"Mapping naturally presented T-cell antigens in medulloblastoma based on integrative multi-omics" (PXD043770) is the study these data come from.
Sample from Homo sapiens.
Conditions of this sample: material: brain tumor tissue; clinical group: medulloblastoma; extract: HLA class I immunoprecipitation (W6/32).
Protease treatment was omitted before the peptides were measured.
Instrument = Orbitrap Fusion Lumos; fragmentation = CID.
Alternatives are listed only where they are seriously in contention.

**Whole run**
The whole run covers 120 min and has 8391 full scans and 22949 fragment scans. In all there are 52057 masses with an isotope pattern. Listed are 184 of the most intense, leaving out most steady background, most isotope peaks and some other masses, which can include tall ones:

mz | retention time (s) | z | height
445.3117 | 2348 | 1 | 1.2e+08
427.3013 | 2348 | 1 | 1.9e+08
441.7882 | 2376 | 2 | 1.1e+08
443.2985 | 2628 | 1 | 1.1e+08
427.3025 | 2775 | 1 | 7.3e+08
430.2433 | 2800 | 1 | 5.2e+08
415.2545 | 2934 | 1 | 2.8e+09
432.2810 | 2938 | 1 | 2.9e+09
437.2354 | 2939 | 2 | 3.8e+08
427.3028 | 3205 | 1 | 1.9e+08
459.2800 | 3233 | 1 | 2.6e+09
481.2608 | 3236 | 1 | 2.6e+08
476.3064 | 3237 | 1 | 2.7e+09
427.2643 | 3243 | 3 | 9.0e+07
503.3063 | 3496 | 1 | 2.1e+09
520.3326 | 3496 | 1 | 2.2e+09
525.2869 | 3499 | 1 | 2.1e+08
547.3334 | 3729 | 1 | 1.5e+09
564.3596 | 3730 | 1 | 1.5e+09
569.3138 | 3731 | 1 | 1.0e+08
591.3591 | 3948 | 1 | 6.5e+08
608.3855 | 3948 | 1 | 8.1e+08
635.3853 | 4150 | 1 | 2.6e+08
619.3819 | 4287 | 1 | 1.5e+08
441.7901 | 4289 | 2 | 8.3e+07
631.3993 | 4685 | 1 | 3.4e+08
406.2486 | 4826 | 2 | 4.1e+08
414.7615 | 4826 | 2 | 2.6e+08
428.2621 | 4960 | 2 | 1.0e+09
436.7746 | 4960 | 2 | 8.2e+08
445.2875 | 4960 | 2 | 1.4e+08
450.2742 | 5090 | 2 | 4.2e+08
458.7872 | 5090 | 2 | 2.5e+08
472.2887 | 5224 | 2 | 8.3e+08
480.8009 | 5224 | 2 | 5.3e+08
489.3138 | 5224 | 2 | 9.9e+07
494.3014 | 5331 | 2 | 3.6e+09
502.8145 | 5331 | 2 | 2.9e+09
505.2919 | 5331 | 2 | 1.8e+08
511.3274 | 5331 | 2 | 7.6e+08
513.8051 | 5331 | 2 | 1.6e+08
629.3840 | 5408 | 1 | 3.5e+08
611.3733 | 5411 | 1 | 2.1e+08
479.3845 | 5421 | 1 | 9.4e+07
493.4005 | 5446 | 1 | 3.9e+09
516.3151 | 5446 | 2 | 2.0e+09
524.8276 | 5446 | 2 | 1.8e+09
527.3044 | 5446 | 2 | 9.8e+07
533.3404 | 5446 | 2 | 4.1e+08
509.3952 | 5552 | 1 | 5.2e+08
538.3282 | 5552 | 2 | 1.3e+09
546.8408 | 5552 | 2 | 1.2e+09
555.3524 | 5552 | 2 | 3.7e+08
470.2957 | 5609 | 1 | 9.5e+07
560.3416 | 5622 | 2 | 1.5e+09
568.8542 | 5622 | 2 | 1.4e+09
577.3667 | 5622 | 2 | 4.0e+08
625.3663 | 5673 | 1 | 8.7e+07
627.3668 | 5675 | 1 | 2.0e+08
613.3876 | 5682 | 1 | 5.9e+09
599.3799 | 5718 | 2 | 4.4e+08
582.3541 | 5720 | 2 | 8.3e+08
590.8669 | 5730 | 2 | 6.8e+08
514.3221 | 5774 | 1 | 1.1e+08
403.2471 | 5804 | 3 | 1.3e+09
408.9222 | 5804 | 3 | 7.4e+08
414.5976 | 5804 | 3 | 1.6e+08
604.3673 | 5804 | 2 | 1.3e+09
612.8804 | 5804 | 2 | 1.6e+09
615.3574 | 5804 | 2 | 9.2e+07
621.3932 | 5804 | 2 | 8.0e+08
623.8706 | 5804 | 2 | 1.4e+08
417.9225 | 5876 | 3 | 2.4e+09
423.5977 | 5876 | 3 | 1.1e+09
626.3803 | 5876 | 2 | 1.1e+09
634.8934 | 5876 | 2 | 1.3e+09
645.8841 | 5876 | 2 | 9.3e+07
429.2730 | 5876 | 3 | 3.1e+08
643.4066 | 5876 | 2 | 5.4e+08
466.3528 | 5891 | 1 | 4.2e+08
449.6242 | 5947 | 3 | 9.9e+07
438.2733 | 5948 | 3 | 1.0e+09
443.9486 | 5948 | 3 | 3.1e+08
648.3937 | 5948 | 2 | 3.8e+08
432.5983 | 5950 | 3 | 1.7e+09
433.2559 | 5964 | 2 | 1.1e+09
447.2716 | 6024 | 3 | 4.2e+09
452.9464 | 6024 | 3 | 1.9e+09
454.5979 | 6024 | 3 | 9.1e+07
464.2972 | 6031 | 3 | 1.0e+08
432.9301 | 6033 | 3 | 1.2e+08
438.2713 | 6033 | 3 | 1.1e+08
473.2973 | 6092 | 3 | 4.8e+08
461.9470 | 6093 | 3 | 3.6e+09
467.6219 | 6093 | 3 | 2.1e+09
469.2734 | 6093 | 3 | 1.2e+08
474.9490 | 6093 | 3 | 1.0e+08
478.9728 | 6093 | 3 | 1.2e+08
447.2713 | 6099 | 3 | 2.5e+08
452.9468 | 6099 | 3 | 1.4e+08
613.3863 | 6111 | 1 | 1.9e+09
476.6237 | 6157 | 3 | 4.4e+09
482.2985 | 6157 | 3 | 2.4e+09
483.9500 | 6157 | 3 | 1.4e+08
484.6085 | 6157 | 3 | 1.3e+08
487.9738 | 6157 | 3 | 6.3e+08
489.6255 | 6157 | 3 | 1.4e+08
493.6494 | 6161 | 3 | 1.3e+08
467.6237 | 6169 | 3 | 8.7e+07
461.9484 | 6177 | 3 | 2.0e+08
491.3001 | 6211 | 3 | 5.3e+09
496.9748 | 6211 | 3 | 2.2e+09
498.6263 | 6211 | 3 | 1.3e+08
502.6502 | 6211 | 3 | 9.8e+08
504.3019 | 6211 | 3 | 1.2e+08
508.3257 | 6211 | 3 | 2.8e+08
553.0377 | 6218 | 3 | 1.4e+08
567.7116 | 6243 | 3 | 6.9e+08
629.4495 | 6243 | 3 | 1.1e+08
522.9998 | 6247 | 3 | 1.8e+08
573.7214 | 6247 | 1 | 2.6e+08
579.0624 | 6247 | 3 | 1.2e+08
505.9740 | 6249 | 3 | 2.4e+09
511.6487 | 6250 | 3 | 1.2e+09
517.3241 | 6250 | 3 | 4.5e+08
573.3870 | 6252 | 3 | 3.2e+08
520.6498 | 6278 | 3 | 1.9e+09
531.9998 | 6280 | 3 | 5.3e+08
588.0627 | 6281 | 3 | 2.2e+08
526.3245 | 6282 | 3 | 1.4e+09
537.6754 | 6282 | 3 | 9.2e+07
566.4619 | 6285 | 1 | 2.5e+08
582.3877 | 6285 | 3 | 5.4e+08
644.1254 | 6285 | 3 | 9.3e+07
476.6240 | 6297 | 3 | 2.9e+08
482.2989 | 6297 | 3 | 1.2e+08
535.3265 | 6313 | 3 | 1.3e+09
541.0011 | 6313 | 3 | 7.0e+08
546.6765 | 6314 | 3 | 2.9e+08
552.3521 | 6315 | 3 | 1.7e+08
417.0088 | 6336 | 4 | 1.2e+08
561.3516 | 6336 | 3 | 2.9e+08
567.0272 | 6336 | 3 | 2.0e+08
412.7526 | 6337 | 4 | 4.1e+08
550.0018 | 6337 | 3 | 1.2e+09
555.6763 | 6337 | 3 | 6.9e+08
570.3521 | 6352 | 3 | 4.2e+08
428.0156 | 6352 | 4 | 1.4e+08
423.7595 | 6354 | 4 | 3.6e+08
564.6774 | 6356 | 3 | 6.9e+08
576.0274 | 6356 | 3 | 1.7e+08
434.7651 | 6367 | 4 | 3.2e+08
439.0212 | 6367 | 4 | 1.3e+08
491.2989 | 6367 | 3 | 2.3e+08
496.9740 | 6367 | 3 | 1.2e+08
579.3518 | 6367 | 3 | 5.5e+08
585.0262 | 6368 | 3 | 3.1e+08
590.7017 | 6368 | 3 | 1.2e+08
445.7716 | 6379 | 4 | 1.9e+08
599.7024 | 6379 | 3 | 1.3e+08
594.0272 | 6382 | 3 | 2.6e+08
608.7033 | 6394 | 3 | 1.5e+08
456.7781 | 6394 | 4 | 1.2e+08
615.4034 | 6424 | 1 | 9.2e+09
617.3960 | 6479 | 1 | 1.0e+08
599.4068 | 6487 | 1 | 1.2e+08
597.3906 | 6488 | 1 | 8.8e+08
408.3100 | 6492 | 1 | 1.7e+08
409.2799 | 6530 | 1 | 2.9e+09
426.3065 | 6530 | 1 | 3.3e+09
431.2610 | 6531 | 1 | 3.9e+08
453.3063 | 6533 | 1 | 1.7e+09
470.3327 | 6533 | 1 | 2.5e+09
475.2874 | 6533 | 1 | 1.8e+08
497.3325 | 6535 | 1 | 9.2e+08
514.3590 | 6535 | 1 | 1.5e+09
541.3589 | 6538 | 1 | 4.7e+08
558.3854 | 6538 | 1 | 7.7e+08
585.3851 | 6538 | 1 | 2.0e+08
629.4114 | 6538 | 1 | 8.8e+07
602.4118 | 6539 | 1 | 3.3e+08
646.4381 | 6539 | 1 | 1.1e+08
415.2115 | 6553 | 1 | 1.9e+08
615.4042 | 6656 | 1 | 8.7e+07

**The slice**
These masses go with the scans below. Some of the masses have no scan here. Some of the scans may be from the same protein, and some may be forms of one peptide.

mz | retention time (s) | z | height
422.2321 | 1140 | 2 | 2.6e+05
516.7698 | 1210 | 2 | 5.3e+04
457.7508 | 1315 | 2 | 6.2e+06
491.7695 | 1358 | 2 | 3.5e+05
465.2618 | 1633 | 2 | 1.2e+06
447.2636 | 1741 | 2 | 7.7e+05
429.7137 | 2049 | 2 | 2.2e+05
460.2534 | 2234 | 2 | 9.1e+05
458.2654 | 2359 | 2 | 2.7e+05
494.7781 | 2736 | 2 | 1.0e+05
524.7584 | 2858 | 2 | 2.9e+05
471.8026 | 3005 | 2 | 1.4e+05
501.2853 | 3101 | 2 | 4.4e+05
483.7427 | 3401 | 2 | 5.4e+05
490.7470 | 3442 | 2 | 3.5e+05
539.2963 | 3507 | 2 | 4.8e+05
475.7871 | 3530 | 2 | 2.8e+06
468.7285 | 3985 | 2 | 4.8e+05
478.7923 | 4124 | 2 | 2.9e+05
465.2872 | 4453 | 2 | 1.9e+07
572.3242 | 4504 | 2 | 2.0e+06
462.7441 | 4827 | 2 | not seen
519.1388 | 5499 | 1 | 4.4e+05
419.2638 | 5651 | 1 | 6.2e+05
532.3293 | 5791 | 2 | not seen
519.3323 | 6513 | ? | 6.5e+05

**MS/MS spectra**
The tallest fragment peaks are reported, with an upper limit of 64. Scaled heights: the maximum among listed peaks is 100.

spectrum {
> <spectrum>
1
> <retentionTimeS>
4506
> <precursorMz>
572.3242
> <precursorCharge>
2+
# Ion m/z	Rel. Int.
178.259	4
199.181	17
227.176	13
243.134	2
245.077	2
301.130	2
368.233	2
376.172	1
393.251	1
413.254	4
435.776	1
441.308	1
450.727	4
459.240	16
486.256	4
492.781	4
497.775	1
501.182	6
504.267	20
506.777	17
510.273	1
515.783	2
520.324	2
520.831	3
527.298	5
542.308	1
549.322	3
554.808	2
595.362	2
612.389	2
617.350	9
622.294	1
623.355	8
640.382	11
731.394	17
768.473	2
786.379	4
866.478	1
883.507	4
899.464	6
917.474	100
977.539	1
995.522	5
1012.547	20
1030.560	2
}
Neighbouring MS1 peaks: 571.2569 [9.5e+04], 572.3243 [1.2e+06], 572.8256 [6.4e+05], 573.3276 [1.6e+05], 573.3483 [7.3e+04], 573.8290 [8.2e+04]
Peak identities:
ion	m/z
a2	199.181
b2	227.176
y2-H2O	243.134
internal-DE	245.077
internal-WN	301.130
y3	376.172
b3	413.254
y7-NH3²⁺	450.727
y7²⁺	459.240
y4-H2O	486.256
b8-H2O²⁺	497.775
y4	504.267
b8²⁺	506.777
b4-NH3	510.273
y8²⁺	515.783
b4	527.298
internal-WNIK	542.308
a5	612.389
y5	617.350
b5-NH3	623.355
b5	640.382
y6	731.394
b6	768.473
b7-NH3	866.478
b7	883.507
y7-H2O	899.464
y7	917.474
b8-NH3	995.522
b8	1012.547
y8	1030.560
ID: LIWNIKDEL
How sure: very strong, 99%

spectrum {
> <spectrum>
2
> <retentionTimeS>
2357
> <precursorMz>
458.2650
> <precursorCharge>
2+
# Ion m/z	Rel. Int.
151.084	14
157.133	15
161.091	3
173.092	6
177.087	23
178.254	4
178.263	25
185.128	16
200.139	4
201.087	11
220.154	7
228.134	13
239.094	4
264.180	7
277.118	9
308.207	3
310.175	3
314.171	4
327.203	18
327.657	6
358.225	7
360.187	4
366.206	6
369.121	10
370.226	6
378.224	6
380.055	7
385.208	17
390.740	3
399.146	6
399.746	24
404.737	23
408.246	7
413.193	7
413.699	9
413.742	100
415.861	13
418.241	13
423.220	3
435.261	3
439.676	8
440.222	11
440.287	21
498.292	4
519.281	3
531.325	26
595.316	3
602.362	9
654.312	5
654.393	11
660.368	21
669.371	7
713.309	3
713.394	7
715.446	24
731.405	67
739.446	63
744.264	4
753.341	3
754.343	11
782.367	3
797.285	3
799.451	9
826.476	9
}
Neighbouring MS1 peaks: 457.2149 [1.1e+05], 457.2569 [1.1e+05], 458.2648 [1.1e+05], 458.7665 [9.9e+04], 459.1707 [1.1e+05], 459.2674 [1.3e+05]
Peak identities:
ion	m/z
a2	157.133
y2	161.091
internal-TA	173.092
b2	185.128
internal-AE	201.087
internal-LAE	314.171
y7²⁺	366.206
b7²⁺	378.224
b4	385.208
b8-H2O²⁺	404.737
b8²⁺	413.742
y4	418.241
b5	498.292
y5	531.325
b6	654.393
y6	660.368
y7-H2O	713.394
y7	731.405
b8	826.476
ID: ALAELRTAA
How sure: very strong, 99%

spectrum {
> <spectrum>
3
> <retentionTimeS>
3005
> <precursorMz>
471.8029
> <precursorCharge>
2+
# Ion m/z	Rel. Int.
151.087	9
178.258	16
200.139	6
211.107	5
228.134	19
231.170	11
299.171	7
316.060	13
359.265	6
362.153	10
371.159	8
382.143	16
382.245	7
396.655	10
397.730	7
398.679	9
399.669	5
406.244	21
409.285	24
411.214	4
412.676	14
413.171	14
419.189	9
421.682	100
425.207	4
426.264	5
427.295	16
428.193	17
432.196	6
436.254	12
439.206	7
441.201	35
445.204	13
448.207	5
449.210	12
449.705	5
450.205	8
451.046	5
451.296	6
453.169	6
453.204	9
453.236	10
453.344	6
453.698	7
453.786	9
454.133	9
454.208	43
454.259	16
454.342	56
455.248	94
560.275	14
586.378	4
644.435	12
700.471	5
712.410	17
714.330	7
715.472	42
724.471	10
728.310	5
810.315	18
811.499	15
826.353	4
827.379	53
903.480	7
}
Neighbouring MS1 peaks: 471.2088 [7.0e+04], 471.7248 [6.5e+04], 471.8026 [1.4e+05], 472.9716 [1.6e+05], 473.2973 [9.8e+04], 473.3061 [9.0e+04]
Peak identities:
ion	m/z
a2	200.139
b2-NH3	211.107
b2	228.134
y2	231.170
b3	299.171
y3	359.265
y6	644.435
y7	715.472
b8	811.499
ID: VQASVVKVL
How sure: strong, 90%

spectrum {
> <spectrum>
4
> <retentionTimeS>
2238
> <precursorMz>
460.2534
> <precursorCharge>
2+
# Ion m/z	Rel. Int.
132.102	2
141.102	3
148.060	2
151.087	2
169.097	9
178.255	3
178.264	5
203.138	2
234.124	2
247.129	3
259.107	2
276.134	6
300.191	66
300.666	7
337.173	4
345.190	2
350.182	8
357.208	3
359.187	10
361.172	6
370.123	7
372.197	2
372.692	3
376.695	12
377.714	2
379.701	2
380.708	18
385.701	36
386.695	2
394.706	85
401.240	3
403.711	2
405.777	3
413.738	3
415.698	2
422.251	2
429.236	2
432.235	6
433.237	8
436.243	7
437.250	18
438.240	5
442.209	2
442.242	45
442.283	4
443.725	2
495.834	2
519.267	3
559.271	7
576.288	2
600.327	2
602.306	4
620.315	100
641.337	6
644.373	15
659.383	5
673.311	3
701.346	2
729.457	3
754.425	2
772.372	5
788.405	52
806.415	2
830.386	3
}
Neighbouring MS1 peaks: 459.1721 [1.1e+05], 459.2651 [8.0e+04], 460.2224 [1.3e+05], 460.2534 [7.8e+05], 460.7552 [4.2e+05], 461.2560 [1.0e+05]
Peak identities:
ion	m/z
y1	132.102
internal-PA-CO	141.102
internal-PA	169.097
y2	203.138
b2-NH3	259.107
b2	276.134
y3	300.191
internal-RST	345.190
b6-H2O²⁺	350.182
b6²⁺	359.187
internal-QRS	372.197
y7-H2O²⁺	377.714
b7-H2O²⁺	385.701
b7²⁺	394.706
y4	401.240
b3	432.235
internal-RSTP	442.242
b4	519.267
b5-H2O	602.306
b5	620.315
y6	644.373
y7-H2O	754.425
b7	788.405
ID: FQRSTPAI
How sure: very strong, 99%

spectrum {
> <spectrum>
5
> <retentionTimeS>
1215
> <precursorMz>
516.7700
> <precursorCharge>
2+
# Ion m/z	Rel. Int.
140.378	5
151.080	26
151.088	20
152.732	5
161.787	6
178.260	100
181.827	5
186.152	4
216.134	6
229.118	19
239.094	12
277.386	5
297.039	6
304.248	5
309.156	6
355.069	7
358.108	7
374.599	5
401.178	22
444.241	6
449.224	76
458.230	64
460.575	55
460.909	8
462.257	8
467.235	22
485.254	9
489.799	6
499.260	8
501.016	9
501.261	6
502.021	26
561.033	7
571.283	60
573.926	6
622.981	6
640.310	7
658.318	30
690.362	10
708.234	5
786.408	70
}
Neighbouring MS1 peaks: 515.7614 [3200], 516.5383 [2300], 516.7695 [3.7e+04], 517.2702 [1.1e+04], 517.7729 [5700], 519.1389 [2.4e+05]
Peak identities:
ion	m/z
internal-SK	216.134
y2-H2O	229.118
b3	401.178
y4-H2O	444.241
b8-H2O²⁺	449.224
b8²⁺	458.230
y4	462.257
b5	571.283
b6-H2O	640.310
b6	658.318
b7	786.408
ID: REDAVSKEV
How sure: strong, 95%

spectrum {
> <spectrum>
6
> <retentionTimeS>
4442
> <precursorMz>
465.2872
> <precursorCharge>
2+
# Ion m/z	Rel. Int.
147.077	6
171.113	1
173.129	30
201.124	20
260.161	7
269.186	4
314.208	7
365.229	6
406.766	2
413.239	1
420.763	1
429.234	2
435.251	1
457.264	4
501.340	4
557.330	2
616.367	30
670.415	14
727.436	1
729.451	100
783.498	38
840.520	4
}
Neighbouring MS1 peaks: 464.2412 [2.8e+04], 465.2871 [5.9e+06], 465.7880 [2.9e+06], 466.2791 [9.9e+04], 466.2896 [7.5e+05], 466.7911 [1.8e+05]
Peak identities:
ion	m/z
y2	147.077
internal-IG	171.113
a2	173.129
b2	201.124
y3	260.161
b3	314.208
y7²⁺	365.229
b8²⁺	420.763
b4	429.234
y5	501.340
b5	557.330
y6	616.367
b6	670.415
y7	729.451
b7	783.498
b8	840.520
ID: SLLDKIIGA
How sure: very strong, 99%

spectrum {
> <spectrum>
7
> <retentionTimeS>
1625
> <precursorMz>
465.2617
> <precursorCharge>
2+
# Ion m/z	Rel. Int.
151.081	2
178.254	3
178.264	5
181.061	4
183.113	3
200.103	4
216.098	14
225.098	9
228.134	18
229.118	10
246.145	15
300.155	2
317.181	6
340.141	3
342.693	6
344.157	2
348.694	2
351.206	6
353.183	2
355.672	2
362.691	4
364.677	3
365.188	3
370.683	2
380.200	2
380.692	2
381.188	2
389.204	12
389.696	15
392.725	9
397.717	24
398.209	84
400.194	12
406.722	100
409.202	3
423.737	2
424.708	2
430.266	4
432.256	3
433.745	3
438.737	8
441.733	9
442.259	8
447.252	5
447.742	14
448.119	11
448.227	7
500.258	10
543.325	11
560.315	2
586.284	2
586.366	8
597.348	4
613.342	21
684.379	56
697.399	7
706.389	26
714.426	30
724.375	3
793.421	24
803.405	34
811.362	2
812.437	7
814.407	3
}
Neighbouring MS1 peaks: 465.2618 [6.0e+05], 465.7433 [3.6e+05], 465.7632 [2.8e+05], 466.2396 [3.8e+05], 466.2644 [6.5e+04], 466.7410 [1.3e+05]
Peak identities:
ion	m/z
internal-AQ	200.103
b2	216.098
y2-H2O	228.134
y2-NH3	229.118
y2	246.145
y3-NH3	300.155
y3	317.181
b6²⁺	342.693
b3	344.157
b7-H2O²⁺	397.717
b7-NH3²⁺	398.209
b7²⁺	406.722
y4	430.266
b4	500.258
y5	586.366
b5	613.342
b6	684.379
y6-NH3	697.399
y6	714.426
b7	812.437
ID: SQQRLAQV
How sure: very strong, 99%

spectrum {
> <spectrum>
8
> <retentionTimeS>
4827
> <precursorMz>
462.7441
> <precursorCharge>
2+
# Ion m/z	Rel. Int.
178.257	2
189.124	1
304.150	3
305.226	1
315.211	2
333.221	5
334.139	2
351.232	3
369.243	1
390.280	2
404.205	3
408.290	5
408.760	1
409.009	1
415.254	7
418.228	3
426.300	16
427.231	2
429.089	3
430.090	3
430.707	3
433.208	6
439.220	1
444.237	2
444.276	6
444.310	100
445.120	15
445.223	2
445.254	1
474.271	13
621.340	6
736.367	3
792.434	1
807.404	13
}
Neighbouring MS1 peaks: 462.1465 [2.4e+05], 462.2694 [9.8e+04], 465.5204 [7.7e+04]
Peak identities:
ion	m/z
y2	189.124
y3	304.150
y4-H2O	433.208
b4	474.271
b5	621.340
b6	736.367
b7	807.404
ID: VQFVFDAV
How sure: very strong, 99%

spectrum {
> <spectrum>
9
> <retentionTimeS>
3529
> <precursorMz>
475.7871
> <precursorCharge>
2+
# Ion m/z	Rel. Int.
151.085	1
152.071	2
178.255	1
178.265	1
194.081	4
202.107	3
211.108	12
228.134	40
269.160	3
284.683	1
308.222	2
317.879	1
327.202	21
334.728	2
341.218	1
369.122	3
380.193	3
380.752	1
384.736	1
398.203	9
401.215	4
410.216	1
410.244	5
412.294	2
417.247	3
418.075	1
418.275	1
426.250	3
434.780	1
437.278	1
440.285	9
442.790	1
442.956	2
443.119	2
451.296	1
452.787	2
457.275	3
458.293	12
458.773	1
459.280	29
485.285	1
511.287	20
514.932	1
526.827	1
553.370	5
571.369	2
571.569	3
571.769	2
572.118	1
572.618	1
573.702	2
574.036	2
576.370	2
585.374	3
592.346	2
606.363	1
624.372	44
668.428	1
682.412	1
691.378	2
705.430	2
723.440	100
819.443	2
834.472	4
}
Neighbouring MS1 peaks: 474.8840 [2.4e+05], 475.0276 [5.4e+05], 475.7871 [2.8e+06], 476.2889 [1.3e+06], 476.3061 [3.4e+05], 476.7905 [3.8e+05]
Peak identities:
ion	m/z
b2-NH3	211.108
b2	228.134
y2	269.160
b3	327.202
internal-QVL	341.218
y3-H2O	380.193
y3	398.203
a4	412.294
y7-H2O²⁺	417.247
y7²⁺	426.250
b4	440.285
y4	511.287
b5	553.370
y5-H2O	606.363
y5	624.372
b6	682.412
y6-H2O	705.430
y6	723.440
y7-NH3	834.472
ID: VQVLIEHI
How sure: very strong, 99%

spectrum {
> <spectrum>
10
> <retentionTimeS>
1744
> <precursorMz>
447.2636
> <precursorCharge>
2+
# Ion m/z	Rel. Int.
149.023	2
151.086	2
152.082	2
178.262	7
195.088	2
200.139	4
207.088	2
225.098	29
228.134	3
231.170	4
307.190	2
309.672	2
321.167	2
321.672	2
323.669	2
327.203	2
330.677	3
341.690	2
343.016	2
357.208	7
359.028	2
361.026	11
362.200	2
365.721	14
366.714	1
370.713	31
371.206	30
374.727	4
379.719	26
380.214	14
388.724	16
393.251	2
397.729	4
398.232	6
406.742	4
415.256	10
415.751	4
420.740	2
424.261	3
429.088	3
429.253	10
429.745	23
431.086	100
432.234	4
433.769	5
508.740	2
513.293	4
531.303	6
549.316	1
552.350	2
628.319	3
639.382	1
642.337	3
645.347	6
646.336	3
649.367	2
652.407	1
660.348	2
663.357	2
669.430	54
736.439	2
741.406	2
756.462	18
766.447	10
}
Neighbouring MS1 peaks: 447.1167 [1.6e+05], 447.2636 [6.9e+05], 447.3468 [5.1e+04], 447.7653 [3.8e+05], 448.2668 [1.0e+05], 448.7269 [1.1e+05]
Peak identities:
ion	m/z
b2-H2O	207.088
b2	225.098
y2	231.170
b6-NH3²⁺	323.669
y3-H2O	327.203
b7-H2O²⁺	379.719
b7-NH3²⁺	380.214
b7²⁺	388.724
b4-H2O	432.234
b5-H2O	531.303
b5	549.316
internal-PKVNL	552.350
b6-H2O	645.347
b6-NH3	646.336
y6-NH3	652.407
b6	663.357
y6	669.430
y7	756.462
ID: HSPKVNLV
How sure: very strong, 99%

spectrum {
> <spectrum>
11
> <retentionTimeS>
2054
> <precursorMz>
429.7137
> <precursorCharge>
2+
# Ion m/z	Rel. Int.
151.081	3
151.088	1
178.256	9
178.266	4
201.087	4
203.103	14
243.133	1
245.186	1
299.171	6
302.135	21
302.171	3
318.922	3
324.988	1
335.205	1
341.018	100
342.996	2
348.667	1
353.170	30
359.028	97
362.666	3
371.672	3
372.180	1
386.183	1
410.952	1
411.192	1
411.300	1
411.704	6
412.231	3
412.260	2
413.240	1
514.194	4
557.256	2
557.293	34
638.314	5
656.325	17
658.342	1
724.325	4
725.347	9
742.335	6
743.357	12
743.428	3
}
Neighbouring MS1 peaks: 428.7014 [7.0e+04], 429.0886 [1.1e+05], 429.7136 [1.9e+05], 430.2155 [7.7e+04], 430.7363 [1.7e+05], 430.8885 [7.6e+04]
Peak identities:
ion	m/z
b2	201.087
y2	203.103
b3	302.135
y3	302.171
b6	557.256
y6	557.293
b7-H2O	638.314
b7	656.325
y7	658.342
b8-H2O	725.347
b8	743.357
ID: AETPGTVSP
How sure: very strong, 99%

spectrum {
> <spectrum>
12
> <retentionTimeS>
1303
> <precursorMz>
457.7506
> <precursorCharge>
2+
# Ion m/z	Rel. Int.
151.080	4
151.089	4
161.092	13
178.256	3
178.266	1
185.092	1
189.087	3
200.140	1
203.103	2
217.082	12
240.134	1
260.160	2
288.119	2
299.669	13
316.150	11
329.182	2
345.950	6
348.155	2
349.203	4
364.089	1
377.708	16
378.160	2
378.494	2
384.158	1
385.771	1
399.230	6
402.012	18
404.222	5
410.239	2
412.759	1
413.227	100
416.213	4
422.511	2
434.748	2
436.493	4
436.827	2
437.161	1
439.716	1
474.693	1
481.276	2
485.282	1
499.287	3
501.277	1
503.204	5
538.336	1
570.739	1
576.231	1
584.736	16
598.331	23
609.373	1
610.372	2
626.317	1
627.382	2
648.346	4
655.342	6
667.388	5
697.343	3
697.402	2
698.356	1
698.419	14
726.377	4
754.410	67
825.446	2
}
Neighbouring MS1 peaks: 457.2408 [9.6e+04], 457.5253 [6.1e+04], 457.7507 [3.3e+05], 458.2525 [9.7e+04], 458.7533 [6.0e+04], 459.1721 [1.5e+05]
Peak identities:
ion	m/z
y2	161.092
a2	189.087
internal-AK	200.140
b2	217.082
internal-PAA	240.134
y3	260.160
b3	288.119
internal-EAK	329.182
b8²⁺	377.708
b9-H2O²⁺	404.222
internal-PAAVA	410.239
b9²⁺	413.227
b4	416.213
y6	499.287
y7	627.382
b7	655.342
y8	698.419
b8	754.410
b9	825.446
ID: SEAKPAAVAA
How sure: very strong, 99%

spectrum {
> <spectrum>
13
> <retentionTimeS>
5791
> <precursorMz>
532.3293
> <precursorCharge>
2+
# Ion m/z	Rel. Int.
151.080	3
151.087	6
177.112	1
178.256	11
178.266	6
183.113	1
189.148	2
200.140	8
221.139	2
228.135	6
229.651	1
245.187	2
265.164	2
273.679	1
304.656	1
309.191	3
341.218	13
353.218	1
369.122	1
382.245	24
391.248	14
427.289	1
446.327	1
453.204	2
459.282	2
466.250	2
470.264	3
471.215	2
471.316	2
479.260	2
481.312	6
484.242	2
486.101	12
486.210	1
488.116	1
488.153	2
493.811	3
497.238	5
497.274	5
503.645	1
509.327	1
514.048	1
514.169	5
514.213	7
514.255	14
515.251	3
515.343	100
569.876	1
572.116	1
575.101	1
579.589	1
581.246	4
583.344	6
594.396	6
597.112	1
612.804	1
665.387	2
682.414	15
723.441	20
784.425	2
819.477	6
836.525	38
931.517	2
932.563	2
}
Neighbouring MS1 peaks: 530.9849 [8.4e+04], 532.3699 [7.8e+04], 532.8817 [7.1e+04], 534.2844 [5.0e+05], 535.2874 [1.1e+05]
Peak identities:
ion	m/z
a2	200.140
b2	228.135
y2	245.187
b3	341.218
y6-H2O²⁺	353.218
y3	382.245
b4	470.264
internal-ELVH	479.260
y4	481.312
b5	583.344
y5	594.396
b6-NH3	665.387
b6	682.414
y6	723.441
b7	819.477
y7	836.525
b8	932.563
ID: NLLELVHLL
How sure: very strong, 99%

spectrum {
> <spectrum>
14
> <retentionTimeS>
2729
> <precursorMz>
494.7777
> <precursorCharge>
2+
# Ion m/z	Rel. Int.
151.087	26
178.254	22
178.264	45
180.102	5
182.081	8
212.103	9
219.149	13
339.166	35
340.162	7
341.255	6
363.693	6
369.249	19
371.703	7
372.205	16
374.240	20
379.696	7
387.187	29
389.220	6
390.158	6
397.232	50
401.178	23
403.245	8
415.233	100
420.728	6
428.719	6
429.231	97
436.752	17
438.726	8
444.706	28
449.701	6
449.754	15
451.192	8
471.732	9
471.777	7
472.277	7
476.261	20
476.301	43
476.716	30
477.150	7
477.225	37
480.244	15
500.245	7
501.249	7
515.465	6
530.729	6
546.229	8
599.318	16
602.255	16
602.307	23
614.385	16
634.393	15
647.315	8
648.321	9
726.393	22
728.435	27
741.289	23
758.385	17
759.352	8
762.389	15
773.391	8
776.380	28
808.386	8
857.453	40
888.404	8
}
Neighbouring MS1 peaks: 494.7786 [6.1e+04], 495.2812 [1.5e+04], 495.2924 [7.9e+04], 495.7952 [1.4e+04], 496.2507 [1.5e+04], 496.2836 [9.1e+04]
Peak identities:
ion	m/z
y3-H2O	341.255
b7²⁺	379.696
b8²⁺	429.231
y6	614.385
y7	728.435
b7	758.385
b8	857.453
ID: IM(+15.99)NPASKVI
How sure: strong, 95%

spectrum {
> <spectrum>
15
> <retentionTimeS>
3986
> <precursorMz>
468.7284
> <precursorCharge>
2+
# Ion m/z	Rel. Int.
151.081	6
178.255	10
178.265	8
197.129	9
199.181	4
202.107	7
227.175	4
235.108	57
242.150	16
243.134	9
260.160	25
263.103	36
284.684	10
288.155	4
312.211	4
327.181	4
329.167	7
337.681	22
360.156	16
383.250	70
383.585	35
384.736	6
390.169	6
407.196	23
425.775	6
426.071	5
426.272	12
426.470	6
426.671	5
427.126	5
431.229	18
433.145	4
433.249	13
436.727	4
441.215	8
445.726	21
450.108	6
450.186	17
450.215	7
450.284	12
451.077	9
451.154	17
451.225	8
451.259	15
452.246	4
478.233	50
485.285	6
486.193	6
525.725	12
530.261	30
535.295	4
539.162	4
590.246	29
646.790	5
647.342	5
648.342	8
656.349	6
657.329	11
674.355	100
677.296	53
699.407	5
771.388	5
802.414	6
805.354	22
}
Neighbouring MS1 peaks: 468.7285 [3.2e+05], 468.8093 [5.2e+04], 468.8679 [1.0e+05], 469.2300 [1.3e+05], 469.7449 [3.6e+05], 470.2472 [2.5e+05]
Peak identities:
ion	m/z
internal-PV	197.129
a2	235.108
y2-H2O	242.150
y2-NH3	243.134
y2	260.160
b2	263.103
b3	360.156
y3-NH3	390.169
y3	407.196
p-CH4SO²⁺	436.727
b4-H2O	441.215
y4	478.233
b5	530.261
y6-NH3	657.329
y6	674.355
b6	677.296
b7	805.354
ID: DFPVAM(+15.99)QI
How sure: very strong, 99%

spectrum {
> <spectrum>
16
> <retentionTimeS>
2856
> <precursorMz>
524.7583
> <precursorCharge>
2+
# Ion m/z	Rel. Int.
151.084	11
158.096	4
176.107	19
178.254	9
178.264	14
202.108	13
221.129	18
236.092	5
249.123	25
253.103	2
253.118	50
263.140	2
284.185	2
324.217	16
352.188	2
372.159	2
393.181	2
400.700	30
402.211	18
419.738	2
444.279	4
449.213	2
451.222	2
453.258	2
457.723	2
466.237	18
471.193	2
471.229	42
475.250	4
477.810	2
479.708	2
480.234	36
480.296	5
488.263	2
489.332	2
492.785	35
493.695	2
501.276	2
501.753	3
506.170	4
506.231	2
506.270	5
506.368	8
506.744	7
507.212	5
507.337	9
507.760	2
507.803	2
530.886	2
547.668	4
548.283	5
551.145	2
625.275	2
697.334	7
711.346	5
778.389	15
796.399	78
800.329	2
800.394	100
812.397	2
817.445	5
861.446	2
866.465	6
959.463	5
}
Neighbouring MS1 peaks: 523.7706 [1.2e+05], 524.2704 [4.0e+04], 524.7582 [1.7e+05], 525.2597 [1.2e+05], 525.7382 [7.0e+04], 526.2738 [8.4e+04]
Peak identities:
ion	m/z
a2	221.129
b2	249.123
y2	253.118
internal-VY	263.140
y3	352.188
y7²⁺	400.700
internal-PDHV	449.213
y8²⁺	451.222
b8-H2O²⁺	471.229
b8²⁺	480.234
internal-PDHVV	548.283
b6	697.334
internal-PDHVVY	711.346
b7-H2O	778.389
b7	796.399
y7	800.394
b8	959.463
ID: FTPDHVVYA
How sure: very strong, 99%

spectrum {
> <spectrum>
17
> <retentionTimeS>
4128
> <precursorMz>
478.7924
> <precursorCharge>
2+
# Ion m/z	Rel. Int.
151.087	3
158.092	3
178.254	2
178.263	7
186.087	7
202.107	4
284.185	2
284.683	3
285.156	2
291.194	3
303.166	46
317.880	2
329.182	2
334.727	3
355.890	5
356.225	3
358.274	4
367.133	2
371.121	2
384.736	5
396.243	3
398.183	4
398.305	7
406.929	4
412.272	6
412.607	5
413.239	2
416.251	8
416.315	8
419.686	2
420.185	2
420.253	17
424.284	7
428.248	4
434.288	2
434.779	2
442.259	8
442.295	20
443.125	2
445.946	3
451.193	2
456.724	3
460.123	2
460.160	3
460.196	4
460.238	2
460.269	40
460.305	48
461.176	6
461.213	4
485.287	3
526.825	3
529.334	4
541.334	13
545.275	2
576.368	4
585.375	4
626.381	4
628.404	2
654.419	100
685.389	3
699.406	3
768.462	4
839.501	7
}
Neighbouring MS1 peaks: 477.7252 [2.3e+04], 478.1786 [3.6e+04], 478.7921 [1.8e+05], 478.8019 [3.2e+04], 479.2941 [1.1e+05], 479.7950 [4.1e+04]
Peak identities:
ion	m/z
y3-H2O	285.156
y3	303.166
b3	329.182
y4	416.251
b4	428.248
y5	529.334
b5	541.334
y6	628.404
b6	654.419
b7	768.462
b8	839.501
ID: TQVVLINAV
How sure: very strong, 99%

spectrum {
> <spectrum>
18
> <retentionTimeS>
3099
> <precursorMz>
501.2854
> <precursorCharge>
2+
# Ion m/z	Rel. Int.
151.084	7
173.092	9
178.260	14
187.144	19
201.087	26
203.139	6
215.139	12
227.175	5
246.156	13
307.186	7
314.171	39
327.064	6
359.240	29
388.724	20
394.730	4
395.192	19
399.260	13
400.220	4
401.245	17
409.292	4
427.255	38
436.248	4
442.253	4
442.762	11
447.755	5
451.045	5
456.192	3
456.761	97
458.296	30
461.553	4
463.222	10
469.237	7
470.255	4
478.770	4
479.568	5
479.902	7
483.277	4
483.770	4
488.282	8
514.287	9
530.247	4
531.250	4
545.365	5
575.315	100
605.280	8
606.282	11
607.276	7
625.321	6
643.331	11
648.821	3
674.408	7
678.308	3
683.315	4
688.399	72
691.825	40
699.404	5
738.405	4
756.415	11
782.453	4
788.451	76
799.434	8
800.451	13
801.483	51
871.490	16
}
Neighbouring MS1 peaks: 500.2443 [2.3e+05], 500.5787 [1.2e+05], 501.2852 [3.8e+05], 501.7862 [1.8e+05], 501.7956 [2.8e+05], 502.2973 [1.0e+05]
Peak identities:
ion	m/z
a2	173.092
b2	201.087
internal-II	227.175
y2	246.156
b3	314.171
y3	359.240
a4	399.260
y7²⁺	401.245
b4	427.255
b8-H2O²⁺	447.755
b8²⁺	456.761
y4	488.282
b5	514.287
y5	575.315
b6-H2O	625.321
b6	643.331
y6	688.399
b7-H2O	738.405
b7	756.415
y7	801.483
ID: AEIISEIRA
How sure: very strong, 99%
Probable co-eluting peptide: TLNEKLTAL/2 at m/z 501.80, with y2 203.139, b2 215.139, y5 545.365, y6 674.408, b6 699.404, y7 788.451, b7 800.451, b8 871.490

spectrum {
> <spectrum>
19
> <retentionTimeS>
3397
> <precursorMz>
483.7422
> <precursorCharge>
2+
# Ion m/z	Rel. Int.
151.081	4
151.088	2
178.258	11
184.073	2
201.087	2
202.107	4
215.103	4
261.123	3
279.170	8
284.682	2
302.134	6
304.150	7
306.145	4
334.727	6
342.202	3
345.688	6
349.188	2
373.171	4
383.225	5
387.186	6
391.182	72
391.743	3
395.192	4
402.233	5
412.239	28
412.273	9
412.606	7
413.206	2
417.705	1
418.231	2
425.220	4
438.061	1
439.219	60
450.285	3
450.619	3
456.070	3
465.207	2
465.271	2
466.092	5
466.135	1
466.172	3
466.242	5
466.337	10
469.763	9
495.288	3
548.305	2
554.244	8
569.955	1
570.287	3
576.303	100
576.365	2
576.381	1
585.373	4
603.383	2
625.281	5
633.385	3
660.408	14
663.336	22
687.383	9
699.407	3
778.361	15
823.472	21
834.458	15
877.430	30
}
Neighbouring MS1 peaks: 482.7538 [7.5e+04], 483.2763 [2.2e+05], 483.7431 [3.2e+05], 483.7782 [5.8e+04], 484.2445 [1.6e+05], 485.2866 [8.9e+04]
Peak identities:
ion	m/z
internal-DV	215.103
internal-SDV	302.134
y3	304.150
b3	342.202
y4-H2O	373.171
y4	391.182
a5	548.305
y5	554.244
b5	576.303
y6	625.281
b6	663.336
b7	778.361
b8	877.430
ID: VEIAYSDVA
How sure: very strong, 99%

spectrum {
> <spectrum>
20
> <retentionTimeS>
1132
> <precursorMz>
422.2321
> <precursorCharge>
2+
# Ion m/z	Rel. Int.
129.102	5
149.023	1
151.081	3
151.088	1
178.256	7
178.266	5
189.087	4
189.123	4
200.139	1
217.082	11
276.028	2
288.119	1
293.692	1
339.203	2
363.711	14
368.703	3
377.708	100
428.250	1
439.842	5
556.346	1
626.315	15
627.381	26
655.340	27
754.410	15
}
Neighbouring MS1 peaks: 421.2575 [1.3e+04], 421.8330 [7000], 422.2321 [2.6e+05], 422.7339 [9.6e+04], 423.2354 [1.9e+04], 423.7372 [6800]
Relative to scan 12, the neutral mass is about 71.04 Da lighter. Shared peaks include scan 12's b2, b3, b7, b8 and b8²⁺. Moved by the same mass: that scan's y3 to 189.123 (y2 here), y6 to 428.250 (y5 here), y7 to 556.346 (y6 here), y8 to 627.381 (y7 here).
Peak identities:
ion	m/z
a2	189.087
y2	189.123
internal-AK	200.139
b2	217.082
b3	288.119
internal-PAAV	339.203
b8-H2O²⁺	368.703
b8²⁺	377.708
y5	428.250
y6	556.346
y7	627.381
b7	655.340
b8	754.410
ID: SEAKPAAVA
How sure: very strong, 99%

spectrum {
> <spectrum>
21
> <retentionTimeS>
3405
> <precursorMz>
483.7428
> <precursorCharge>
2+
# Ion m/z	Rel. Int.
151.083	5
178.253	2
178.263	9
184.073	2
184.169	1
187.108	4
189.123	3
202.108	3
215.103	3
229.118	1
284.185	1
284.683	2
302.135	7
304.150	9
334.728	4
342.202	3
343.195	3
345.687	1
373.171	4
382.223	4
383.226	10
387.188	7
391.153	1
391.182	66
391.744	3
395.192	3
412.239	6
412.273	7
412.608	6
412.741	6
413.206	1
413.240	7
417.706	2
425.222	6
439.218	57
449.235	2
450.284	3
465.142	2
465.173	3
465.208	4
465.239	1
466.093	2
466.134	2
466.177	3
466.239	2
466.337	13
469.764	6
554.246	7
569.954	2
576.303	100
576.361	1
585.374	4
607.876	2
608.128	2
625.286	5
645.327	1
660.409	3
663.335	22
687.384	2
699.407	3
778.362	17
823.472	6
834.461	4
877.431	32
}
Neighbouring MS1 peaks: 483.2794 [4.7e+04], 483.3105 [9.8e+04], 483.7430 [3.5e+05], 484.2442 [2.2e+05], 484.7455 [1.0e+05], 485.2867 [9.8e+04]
Same precursor as scan 19 and at about the same time. Recurring here: that scan's b5, b6, b7, b8, y3, y4, y5 and y6.
Peak identities:
ion	m/z
internal-DV-CO	187.108
y2	189.123
internal-DV	215.103
b2	229.118
internal-SDV	302.135
y3	304.150
b3	342.202
y4-H2O	373.171
y4	391.182
b4	413.240
y5	554.246
b5	576.303
y6	625.286
b6-H2O	645.327
b6	663.335
b7	778.362
b8	877.431
ID: VEIAYSDVA
How sure: very strong, 99%

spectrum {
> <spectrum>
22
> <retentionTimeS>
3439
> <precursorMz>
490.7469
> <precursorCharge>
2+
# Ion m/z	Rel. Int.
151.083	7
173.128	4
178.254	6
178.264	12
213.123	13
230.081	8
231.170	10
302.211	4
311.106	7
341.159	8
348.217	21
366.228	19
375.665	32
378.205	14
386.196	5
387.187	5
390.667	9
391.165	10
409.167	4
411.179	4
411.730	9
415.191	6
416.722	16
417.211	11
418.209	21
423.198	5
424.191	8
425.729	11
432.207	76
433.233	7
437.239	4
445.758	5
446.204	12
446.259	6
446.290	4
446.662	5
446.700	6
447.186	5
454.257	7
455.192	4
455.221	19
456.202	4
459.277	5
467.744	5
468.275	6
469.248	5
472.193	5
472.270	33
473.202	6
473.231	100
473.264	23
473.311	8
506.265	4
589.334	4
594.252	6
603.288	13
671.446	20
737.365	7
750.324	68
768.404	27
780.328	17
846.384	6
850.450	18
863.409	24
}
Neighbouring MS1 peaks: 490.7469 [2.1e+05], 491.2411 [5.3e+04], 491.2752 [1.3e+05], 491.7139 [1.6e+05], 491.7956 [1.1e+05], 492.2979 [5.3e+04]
Peak identities:
ion	m/z
y2	231.170
y3	378.205
y4	506.265
b5	603.288
b6	750.324
b7-NH3	846.384
b7	863.409
ID: QQFAQM(+15.99)LV
How sure: very strong, 99%

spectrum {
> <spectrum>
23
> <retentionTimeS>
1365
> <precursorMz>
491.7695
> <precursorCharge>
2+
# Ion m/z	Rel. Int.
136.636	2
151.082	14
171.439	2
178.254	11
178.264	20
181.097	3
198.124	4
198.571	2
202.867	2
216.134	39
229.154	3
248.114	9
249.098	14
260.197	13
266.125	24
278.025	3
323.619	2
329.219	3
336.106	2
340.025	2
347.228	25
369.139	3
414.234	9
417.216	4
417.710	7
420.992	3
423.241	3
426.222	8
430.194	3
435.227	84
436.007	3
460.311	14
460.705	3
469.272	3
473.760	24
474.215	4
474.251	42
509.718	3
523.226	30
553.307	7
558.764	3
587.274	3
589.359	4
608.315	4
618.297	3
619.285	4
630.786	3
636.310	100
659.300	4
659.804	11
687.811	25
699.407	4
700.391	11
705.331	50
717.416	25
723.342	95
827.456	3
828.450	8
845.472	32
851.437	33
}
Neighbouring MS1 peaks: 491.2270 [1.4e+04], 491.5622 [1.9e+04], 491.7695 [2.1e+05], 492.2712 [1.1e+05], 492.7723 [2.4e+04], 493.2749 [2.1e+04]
Peak identities:
ion	m/z
internal-SK-H2O	198.124
internal-SK	216.134
b2-H2O	248.114
b2-NH3	249.098
y2	260.197
b2	266.125
y3-H2O	329.219
y3	347.228
y7-H2O²⁺	414.234
b7-H2O²⁺	417.216
b7-NH3²⁺	417.710
y7²⁺	423.241
b7²⁺	426.222
y4	460.311
b4	523.226
y5	589.359
a5	608.315
b5-H2O	618.297
b5-NH3	619.285
b5	636.310
y6-H2O	699.407
y6-NH3	700.391
b6-H2O	705.331
y6	717.416
b6	723.342
y7-H2O	827.456
y7-NH3	828.450
y7	845.472
b7	851.437
ID: HQQEISKI
How sure: very strong, 99%

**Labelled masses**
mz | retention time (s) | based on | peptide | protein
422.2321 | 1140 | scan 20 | SEAKPAAVA | TLN1
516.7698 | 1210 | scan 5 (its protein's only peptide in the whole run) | REDAVSKEV | SSR3 (rests on one peptide)
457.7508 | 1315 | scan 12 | SEAKPAAVAA | TLN1
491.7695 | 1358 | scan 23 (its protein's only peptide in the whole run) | HQQEISKI | CDC42BPB (rests on one peptide)
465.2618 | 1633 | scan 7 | SQQRLAQV | TLN1
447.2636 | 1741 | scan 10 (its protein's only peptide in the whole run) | HSPKVNLV | FBXL3 (rests on one peptide)
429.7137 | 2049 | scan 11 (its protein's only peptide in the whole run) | AETPGTVSP | TSC22D2 (rests on one peptide)
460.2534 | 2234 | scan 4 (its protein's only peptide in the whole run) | FQRSTPAI | CYB5R3 (rests on one peptide)
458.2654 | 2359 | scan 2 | ALAELRTAA | TLN1
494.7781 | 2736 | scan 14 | IM(+15.99)NPASKVI | CLTC (or a close relative)
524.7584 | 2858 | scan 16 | FTPDHVVYA | CAVIN1
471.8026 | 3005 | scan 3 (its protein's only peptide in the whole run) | VQASVVKVL | TCOF1 (rests on one peptide)
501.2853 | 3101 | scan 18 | AEIISEIRA | OAS3
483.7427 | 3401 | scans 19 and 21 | VEIAYSDVA | CLIC4
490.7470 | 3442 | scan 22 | QQFAQM(+15.99)LV | CLTC
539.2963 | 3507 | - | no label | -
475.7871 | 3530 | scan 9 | VQVLIEHI | CLTC
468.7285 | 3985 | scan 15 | DFPVAM(+15.99)QI | CLTC (or a close relative)
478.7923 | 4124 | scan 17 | TQVVLINAV | TLN1
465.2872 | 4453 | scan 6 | SLLDKIIGA | CAVIN1
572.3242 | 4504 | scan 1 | LIWNIKDEL | PARP1
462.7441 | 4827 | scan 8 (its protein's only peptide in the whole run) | VQFVFDAV | GNAI2 (or a close relative) (rests on one peptide)
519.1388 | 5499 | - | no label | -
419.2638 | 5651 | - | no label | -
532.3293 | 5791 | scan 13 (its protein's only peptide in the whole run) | NLLELVHLL | GJA4 (rests on one peptide)
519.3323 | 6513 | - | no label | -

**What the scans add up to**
- Scans 2, 7, 12, 17 and 20: 5 peptides of Talin-1 (TLN1, Q9Y490). These scans cover residues 1030-1038, 1181-1188, 1898-1907 and 2076-2084 of its 2541 residues.
- Scans 6 and 16: 2 peptides of Caveolae-associated protein 1 (CAVIN1, Q6NZI2). These scans cover residues 56-64 and 301-309 of its 390 residues.
- Scans 9, 14, 15 and 22: 4 peptides of Clathrin heavy chain 1 (CLTC, Q00610). These scans cover residues 72-80, 259-266, 530-537 and 1082-1089 of its 1675 residues. 2 of the peptides could also come from a close relative.